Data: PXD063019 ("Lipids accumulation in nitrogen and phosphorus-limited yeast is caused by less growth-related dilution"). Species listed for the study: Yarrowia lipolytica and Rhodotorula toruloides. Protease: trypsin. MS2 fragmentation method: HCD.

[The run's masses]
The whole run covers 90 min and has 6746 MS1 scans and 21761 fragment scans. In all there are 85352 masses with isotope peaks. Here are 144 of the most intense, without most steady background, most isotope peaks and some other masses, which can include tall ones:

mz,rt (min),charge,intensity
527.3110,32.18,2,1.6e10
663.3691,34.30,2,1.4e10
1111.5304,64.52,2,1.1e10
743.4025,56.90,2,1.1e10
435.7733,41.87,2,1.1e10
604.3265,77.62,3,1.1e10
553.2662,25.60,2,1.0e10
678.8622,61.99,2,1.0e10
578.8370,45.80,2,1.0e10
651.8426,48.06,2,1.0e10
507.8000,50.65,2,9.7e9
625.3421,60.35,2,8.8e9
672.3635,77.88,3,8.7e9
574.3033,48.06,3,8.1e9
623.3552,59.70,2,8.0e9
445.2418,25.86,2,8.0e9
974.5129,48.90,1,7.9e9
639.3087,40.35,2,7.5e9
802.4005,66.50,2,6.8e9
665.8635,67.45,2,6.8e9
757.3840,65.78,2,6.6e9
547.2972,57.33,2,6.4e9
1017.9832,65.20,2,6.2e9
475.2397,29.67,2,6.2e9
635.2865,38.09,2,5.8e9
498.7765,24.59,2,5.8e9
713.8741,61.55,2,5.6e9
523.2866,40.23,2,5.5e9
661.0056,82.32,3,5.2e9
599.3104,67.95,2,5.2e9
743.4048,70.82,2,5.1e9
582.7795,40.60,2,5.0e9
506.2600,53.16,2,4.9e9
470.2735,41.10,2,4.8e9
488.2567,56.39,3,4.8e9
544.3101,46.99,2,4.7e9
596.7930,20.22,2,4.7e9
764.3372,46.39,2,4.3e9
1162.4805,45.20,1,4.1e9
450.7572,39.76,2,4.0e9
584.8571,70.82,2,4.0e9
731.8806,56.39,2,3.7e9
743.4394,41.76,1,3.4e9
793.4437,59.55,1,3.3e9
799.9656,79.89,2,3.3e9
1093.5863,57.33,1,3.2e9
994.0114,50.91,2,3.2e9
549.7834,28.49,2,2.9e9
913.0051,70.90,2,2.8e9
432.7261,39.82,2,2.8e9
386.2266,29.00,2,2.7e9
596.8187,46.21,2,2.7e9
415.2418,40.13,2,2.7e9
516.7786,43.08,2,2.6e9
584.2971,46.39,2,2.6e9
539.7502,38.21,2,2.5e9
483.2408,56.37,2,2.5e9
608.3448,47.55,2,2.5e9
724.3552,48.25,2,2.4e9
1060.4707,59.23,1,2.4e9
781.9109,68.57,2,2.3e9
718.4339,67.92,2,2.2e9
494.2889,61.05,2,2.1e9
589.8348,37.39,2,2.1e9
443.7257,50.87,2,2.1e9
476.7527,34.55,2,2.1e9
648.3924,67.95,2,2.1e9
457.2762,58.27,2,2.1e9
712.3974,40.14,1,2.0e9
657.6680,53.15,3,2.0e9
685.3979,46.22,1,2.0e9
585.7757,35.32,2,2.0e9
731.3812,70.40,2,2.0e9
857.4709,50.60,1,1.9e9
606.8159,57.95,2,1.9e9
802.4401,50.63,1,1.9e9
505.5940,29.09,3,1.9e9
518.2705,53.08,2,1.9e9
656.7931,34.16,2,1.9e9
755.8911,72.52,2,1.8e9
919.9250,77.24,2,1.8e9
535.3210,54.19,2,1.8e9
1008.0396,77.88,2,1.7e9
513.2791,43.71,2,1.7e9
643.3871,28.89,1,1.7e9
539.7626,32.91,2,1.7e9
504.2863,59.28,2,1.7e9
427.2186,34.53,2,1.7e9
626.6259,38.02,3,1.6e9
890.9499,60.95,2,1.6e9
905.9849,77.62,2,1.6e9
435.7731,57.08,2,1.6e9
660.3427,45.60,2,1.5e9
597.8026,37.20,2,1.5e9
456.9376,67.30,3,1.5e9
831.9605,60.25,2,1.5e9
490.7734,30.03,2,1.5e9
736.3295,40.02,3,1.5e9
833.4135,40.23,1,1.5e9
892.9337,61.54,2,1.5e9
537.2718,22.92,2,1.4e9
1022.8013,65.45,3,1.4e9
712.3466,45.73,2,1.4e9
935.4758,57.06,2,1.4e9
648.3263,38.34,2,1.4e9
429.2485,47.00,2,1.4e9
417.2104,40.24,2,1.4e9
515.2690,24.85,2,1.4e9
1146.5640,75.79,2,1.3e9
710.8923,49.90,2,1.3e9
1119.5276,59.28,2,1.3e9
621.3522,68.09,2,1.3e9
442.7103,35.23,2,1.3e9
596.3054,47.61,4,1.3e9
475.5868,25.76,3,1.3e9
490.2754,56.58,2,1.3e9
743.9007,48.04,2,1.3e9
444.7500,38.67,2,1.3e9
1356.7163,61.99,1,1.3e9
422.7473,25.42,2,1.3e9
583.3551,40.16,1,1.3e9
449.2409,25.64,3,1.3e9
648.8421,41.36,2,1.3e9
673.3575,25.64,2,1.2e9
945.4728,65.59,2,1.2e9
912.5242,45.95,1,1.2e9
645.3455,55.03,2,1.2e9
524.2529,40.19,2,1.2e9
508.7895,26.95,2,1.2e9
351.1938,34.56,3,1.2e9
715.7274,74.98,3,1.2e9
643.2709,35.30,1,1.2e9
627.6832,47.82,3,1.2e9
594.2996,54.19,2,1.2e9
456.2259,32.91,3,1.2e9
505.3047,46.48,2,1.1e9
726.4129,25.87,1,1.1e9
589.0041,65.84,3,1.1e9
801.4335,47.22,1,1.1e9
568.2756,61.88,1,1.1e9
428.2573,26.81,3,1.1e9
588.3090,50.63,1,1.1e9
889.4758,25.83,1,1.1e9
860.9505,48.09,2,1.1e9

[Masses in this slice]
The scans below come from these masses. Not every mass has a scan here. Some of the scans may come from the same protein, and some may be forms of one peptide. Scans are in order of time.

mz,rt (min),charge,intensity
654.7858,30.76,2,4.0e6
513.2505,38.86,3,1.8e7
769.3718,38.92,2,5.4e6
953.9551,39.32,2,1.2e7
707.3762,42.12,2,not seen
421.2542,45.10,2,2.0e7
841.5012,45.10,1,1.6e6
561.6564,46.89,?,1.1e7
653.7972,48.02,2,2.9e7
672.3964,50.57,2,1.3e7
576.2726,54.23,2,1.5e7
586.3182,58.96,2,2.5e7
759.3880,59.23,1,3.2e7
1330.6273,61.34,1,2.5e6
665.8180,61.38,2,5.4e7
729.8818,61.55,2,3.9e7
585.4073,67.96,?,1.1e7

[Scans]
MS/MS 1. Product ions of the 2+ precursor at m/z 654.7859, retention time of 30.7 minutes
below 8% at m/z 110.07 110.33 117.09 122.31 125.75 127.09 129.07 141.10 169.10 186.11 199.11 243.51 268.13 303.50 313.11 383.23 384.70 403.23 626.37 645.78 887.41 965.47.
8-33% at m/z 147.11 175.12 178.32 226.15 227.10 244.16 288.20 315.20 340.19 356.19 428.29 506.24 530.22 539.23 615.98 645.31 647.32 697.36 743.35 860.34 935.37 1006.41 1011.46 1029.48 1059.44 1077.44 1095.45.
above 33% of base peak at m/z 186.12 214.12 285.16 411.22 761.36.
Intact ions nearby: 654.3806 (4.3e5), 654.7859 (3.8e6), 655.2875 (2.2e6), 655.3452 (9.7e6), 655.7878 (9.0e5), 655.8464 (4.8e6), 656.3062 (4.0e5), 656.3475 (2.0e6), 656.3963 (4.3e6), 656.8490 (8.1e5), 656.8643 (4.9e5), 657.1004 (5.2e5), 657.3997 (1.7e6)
Match: no confident match

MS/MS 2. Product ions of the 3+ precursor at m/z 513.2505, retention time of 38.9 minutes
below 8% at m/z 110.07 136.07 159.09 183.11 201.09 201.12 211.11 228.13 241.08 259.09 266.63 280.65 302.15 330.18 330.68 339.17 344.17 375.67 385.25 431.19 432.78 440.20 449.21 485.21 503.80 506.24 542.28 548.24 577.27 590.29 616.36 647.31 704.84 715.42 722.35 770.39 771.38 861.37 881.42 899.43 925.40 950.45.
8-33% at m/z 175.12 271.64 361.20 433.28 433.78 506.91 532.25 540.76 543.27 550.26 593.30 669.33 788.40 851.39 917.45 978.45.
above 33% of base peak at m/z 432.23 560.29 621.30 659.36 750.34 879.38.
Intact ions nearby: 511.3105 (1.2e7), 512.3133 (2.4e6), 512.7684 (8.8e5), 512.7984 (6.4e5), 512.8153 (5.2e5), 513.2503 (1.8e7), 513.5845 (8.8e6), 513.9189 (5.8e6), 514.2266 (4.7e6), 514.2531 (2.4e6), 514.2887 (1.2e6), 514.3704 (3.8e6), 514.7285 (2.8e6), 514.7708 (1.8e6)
Match: REYTAEEVQAWR - confident, 99%
Explained peaks:
136.07  Y immonium
159.09  W immonium
175.12  y1+
201.09  internal AE
228.13  internal VQ
241.08  internal EE-H2O
259.09  internal EE
266.63  b4-H2O++
280.65  y4++
302.15  b5-H2O++
330.18  y5++
344.17  y2-NH3+
361.20  y2+
375.67  b6++
431.19  b7-H2O++
432.23  y3+
440.20  b7++
449.21  b3+
532.25  b4-H2O+
542.28  y4-H2O+
543.27  y4-NH3+
550.26  b4+
560.29  y4+
593.30  a5+
621.30  b5+
659.36  y5+
722.35  a6+
750.34  b6+
770.39  y6-H2O+
771.38  y6-NH3+
788.40  y6+
851.39  a7+
861.37  b7-H2O+
879.38  b7+
899.43  y7-H2O+
917.45  y7+
950.45  a8+
978.45  b8+

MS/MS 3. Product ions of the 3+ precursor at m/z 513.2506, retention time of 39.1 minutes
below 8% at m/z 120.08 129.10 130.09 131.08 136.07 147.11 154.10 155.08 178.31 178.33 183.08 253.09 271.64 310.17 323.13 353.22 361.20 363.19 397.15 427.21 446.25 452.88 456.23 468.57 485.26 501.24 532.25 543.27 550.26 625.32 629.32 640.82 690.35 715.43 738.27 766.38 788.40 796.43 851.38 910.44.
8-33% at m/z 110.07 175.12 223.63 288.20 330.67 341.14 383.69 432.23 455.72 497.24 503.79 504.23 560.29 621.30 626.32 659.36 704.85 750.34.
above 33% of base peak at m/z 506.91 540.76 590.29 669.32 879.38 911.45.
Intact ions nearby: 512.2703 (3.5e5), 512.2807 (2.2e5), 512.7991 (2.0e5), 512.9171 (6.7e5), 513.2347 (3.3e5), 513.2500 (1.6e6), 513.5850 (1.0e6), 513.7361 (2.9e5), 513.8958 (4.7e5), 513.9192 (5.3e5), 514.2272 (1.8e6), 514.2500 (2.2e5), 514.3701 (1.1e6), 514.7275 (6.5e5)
The same precursor as scan 2 and at about the same time. Recurring here: scan 2's b6+, b7+, y1+, y2+, y3+, y4+, y5+ and y6+.
Match: REYTAEEVQAWR - confident, 99%
Explained peaks:
136.07  Y immonium
175.12  y1+
361.20  y2+
432.23  y3+
532.25  b4-H2O+
543.27  y4-NH3+
550.26  b4+
560.29  y4+
621.30  b5+
659.36  y5+
750.34  b6+
788.40  y6+
879.38  b7+

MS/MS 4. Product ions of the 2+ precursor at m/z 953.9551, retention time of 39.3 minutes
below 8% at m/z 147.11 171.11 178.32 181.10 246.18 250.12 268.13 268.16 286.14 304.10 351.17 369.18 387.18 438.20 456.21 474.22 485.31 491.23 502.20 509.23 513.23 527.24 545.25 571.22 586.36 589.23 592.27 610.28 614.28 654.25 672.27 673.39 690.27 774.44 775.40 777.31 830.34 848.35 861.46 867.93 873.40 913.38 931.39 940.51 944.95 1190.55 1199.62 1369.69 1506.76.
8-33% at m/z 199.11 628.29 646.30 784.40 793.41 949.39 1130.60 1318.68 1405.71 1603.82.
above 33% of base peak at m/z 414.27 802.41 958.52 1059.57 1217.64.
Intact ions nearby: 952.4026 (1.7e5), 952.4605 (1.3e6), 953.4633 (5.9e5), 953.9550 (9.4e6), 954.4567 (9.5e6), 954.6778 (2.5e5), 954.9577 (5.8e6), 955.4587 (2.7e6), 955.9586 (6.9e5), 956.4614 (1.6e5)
Match: DGMPTSTSATPSTSTAPAVK - confident, 99%
Explained peaks:
147.11  y1+
171.11  internal AV
181.10  internal PT-H2O
199.11  internal PT
246.18  y2+
268.13  internal PTS-H2O
268.16  internal PAV
286.14  internal PTS
304.10  b3+
387.18  internal PTST
414.27  y4+
474.22  internal PTSTS
485.31  y5+
502.20  b5+
545.25  internal PTSTSA
571.22  b6-H2O+
586.36  y6+
589.23  b6+
672.27  b7-H2O+
673.39  y7+
690.27  b7+
774.44  y8+
777.31  b8+
793.41  y17-H2O++
802.41  y17++
830.34  b9-H2O+
848.35  b9+
861.46  y9+
867.93  y18++
931.39  b10-H2O+
940.51  y10-H2O+
944.95  parent-H2O++
949.39  b10+
958.52  y10+
1059.57  y11+
1130.60  y12+
1199.62  y13-H2O+
1217.64  y13+
1318.68  y14+
1405.71  y15+
1506.76  y16+
1603.82  y17+

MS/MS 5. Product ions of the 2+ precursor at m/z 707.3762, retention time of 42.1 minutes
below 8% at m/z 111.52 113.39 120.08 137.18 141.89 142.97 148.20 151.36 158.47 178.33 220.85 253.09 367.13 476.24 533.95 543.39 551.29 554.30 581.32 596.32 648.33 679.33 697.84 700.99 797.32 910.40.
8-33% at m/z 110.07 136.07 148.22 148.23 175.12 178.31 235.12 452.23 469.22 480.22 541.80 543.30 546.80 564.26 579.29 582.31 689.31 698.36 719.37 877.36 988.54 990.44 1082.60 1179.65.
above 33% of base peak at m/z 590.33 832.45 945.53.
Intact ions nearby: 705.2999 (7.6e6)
Match: YAPHLIATASVDR - possible, 50% or YAPHLLATASVDR - possible, 50%
Mass alone cannot separate the I and L versions.
Explained peaks (best match):
110.07  H immonium
136.07  Y immonium
175.12  y1+
235.12  internal PH
469.22  b4+
476.24  y4+
541.80  y10++
554.30  a5+
581.32  y11-H2O++
582.31  b5+
590.33  y11++
648.33  y6+
719.37  y7+
832.45  y8+
945.53  y9+
1082.60  y10+
1179.65  y11+

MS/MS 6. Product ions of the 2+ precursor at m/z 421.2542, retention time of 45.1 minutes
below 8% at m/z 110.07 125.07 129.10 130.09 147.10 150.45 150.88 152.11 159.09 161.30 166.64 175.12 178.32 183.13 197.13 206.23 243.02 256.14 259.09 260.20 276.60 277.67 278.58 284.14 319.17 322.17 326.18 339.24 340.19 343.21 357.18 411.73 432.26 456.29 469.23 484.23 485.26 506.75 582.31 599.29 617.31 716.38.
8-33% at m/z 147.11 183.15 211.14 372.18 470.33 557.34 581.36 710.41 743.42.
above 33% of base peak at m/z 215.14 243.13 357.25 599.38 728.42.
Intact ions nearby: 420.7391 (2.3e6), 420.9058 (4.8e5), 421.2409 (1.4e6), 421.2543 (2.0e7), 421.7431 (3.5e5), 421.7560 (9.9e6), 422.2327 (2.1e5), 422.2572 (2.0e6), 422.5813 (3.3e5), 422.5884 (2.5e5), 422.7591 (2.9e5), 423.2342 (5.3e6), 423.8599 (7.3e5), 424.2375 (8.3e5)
Match: LEEIPIK - confident, 99%
Explained peaks:
129.10  y1-H2O+
130.09  y1-NH3+
147.11  y1+
183.15  internal IP-CO
211.14  internal IP
215.14  a2+
243.13  b2+
259.09  internal EE
260.20  y2+
322.17  internal EIP-H2O
339.24  y3-H2O+
340.19  internal EIP
357.25  y3+
372.18  b3+
469.23  internal EEIP
470.33  y4+
485.26  b4+
581.36  y5-H2O+
582.31  b5+
599.38  y5+
710.41  y6-H2O+
728.42  y6+

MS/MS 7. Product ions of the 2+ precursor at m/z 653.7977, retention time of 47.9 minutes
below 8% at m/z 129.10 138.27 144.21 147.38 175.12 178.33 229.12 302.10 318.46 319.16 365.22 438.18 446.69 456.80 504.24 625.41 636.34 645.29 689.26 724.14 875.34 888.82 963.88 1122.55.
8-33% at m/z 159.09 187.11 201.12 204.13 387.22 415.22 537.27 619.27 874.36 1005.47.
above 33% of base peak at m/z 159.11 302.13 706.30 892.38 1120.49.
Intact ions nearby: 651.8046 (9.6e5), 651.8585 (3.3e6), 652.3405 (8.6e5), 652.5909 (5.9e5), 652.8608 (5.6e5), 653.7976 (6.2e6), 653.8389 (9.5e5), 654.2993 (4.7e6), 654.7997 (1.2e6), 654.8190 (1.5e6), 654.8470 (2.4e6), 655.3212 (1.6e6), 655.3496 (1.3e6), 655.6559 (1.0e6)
Match: SVDLWSDNADGK - confident, 99%
Explained peaks:
129.10  y1-H2O+
159.09  W immonium
159.11  a2+
187.11  b2+
201.12  internal DL-CO
204.13  y2+
229.12  internal DL
302.13  b3+
319.16  y3+
387.22  a4+
415.22  b4+
438.18  y8-NH3++
446.69  y8++
504.24  y5+
619.27  y6+
645.29  parent-NH3++
706.30  y7+
874.36  y8-H2O+
892.38  y8+
1005.47  y9+
1120.49  y10+

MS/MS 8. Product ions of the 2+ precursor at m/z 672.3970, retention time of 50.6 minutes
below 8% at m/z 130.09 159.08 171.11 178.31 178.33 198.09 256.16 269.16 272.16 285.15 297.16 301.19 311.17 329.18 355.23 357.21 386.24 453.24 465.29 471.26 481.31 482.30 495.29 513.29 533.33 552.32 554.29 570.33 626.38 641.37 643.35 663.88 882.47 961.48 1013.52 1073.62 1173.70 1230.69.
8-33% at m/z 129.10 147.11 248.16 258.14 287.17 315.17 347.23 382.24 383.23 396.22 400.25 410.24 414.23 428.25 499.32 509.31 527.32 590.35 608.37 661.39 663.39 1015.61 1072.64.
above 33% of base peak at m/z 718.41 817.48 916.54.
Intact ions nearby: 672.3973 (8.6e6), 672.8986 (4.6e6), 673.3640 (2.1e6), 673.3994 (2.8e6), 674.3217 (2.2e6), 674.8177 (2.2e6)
Match: IGTGVVVGAGSVVTK - confident, 99%
Explained peaks:
129.10  y1-H2O+
130.09  y1-NH3+
147.11  y1+
159.08  internal GT
171.11  b2+
248.16  y2+
256.16  internal GVV
258.14  internal TGV
272.16  b3+
285.15  internal VGAG
301.19  a4+
311.17  b4-H2O+
315.17  internal GTGV
329.18  b4+
347.23  y3+
355.23  internal GVVV
357.21  internal TGVV
400.25  a5+
410.24  b5-H2O+
428.25  b5+
499.32  a6+
509.31  b6-H2O+
527.32  b6+
533.33  y5+
590.35  y6+
608.37  b7-H2O+
626.38  b7+
661.39  y7+
663.39  parent-H2O++
663.88  parent-NH3++
718.41  y8+
817.48  y9+
916.54  y10+
1015.61  y11+
1072.64  y12+
1230.69  y14+

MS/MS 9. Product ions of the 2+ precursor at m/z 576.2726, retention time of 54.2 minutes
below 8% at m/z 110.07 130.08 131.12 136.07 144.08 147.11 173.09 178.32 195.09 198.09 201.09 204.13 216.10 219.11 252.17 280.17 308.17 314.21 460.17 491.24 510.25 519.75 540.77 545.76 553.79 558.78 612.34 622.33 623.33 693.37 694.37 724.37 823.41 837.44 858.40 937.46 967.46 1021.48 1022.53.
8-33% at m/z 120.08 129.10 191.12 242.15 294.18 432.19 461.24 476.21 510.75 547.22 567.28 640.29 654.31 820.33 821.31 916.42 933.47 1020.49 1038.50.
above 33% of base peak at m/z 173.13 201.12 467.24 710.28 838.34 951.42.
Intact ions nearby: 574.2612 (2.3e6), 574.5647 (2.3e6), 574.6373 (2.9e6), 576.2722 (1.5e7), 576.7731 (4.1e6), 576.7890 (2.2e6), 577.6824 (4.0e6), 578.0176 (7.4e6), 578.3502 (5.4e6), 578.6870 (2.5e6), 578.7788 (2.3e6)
Match: SLLQYDC[Nethylmaleimide]GK - confident, 99%
Explained peaks:
129.10  y1-H2O+
130.08  y1-NH3+
136.07  Y immonium
147.11  y1+
173.13  a2+
201.12  b2+
204.13  y2+
242.15  internal LQ
314.21  b3+
432.19  y3+
476.21  y7++
547.22  y4+
710.28  y5+
820.33  y6-H2O+
821.31  y6-NH3+
838.34  y6+
951.42  y7+

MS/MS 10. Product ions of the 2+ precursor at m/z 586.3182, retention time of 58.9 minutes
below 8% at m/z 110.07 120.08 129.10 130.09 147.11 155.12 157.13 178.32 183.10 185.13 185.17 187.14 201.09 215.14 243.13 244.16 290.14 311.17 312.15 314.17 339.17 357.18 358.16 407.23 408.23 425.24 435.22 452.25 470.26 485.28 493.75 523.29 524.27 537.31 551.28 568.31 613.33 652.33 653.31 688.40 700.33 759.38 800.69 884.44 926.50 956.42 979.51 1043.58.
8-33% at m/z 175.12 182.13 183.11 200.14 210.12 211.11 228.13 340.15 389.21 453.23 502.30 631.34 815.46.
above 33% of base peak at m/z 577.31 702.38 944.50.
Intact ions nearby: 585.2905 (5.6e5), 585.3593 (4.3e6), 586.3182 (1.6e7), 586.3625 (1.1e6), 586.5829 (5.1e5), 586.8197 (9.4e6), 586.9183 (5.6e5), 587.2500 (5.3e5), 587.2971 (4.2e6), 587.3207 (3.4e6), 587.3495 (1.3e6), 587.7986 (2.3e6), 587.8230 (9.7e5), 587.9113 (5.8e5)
Match: QVELAEIVDR - confident, 99%
Explained peaks:
157.13  internal LA-CO
175.12  y1+
185.13  internal LA
200.14  a2+
201.09  internal AE
210.12  b2-H2O+
211.11  b2-NH3+
215.14  internal EL-CO
228.13  b2+
243.13  internal EL
290.14  y2+
314.17  internal ELA
339.17  b3-H2O+
340.15  b3-NH3+
357.18  b3+
389.21  y3+
408.23  y7++
452.25  b4-H2O+
453.23  b4-NH3+
470.26  b4+
485.28  y4-NH3+
502.30  y4+
523.29  b5-H2O+
524.27  b5-NH3+
577.31  parent-H2O++
613.33  y5-H2O+
631.34  y5+
652.33  b6-H2O+
653.31  b6-NH3+
702.38  y6+
815.46  y7+
926.50  y8-H2O+
944.50  y8+
979.51  b9-H2O+
1043.58  y9+

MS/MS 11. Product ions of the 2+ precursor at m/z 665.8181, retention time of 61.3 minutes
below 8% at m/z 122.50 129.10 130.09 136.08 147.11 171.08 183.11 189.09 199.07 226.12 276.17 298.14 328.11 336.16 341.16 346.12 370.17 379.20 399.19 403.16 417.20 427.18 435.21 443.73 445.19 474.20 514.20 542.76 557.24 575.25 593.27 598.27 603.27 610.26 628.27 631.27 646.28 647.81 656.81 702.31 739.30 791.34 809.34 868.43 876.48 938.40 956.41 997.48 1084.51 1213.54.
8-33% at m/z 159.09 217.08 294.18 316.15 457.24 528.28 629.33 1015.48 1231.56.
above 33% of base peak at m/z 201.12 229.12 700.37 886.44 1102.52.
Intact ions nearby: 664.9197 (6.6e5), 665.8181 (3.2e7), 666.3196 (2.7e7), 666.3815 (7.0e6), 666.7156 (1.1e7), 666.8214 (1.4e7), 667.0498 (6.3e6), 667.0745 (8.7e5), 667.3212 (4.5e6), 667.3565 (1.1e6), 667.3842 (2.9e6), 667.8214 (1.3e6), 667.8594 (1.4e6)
Match: VESEWATAYFK - confident, 99%
Explained peaks:
129.10  y1-H2O+
130.09  y1-NH3+
136.08  Y immonium
147.11  y1+
159.09  W immonium
189.09  internal ES-CO
199.07  internal ES-H2O
201.12  a2+
217.08  internal ES
229.12  b2+
276.17  y2-H2O+
294.18  y2+
298.14  b3-H2O+
316.15  b3+
328.11  internal ESE-H2O
336.16  internal TAY
346.12  internal ESE
403.16  internal SEW
417.20  a4+
427.18  b4-H2O+
435.21  y7-NH3++
443.73  y7++
445.19  b4+
457.24  y3+
474.20  internal SEWA
528.28  y4+
542.76  y9-H2O++
629.33  y5+
631.27  b5+
656.81  parent-H2O++
700.37  y6+
702.31  b6+
868.43  y7-H2O+
886.44  y7+
997.48  y8-H2O+
1015.48  y8+
1084.51  y9-H2O+
1102.52  y9+
1213.54  y10-H2O+
1231.56  y10+

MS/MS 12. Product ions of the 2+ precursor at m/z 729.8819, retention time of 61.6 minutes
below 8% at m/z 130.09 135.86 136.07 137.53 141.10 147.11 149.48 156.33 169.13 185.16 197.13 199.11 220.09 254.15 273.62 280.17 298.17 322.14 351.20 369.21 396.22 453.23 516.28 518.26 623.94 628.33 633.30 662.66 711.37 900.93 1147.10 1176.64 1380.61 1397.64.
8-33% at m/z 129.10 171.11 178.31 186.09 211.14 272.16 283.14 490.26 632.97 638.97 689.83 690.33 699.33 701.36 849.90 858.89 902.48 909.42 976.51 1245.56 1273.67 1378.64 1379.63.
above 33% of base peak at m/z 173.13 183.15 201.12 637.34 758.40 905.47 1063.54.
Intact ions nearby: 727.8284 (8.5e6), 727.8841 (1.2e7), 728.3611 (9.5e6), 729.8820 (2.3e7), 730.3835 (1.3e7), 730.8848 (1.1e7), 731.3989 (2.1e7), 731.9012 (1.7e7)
Match: ANPISAFPDAVSAAK - confident, 99%
Explained peaks:
129.10  y1-H2O+
130.09  y1-NH3+
147.11  y1+
171.11  internal AV
183.15  internal PI-CO
186.09  b2+
201.12  y2-NH3+
211.14  internal PI
272.16  y3-NH3+
280.17  internal PIS-H2O
283.14  b3+
298.17  internal PIS
369.21  internal PISA
396.22  b4+
516.28  internal PISAF
628.33  y13-H2O++
637.34  y13++
701.36  b7+
758.40  y8+
905.47  y9+
976.51  y10+
1063.54  y11+
1176.64  y12+
1273.67  y13+

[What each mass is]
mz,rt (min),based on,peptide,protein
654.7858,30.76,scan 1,unknown,-
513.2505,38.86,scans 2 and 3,REYTAEEVQAWR,Helicase SWR1 (A0A2T0A5L7)
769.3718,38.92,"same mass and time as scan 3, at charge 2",REYTAEEVQAWR,Helicase SWR1 (A0A2T0A5L7)
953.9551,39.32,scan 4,DGMPTSTSATPSTSTAPAVK,"Histone-lysine N-methyltransferase, H3 lysine-4 specific (A0A0K3CKM4)"
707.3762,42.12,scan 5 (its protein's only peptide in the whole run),YAPHLIATASVDR (I or L uncertain),Peroxin-7 (A0A061BHQ1) (rests on one peptide)
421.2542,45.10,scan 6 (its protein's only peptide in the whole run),LEEIPIK,PINIT domain-domain containing protein (A0A2T0AH24) (rests on one peptide)
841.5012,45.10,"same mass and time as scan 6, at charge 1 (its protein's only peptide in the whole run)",LEEIPIK,PINIT domain-domain containing protein (A0A2T0AH24) (rests on one peptide)
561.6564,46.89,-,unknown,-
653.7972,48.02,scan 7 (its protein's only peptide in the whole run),SVDLWSDNADGK,FGENESH: predicted gene_9.364 protein (A0A0K3CKD7) (rests on one peptide)
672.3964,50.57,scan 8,IGTGVVVGAGSVVTK,FGENESH: predicted gene_11.38 protein (A0A0K3CR49)
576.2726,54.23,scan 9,SLLQYDC[Nethylmaleimide]GK,Helicase SWR1 (A0A2T0A5L7)
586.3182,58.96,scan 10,QVELAEIVDR,Helicase SWR1 (A0A2T0A5L7)
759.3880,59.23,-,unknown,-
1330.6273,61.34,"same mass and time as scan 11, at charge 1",VESEWATAYFK,FGENESH: predicted gene_11.38 protein (A0A0K3CR49)
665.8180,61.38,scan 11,VESEWATAYFK,FGENESH: predicted gene_11.38 protein (A0A0K3CR49)
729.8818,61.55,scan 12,ANPISAFPDAVSAAK,"Histone-lysine N-methyltransferase, H3 lysine-4 specific (A0A0K3CKM4)"
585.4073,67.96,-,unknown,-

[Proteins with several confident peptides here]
- Scans 2, 3, 9 and 10: 3 peptides of Helicase SWR1 (AAT19DRAFT_16067, A0A2T0A5L7). These scans cover residues 140-151, 159-168 and 1469-1477 of its 1761 residues.
- Scans 4 and 12: 2 peptides of Histone-lysine N-methyltransferase, H3 lysine-4 specific (FGENESH: predicted gene_12.235, A0A0K3CKM4). These scans cover residues 536-550 and 909-928 of its 1433 residues.
- Scans 8 and 11: 2 peptides of FGENESH: predicted gene_11.38 protein (FGENESH: predicted gene_11.38, A0A0K3CR49). These scans cover residues 191-205 and 224-234 of its 247 residues.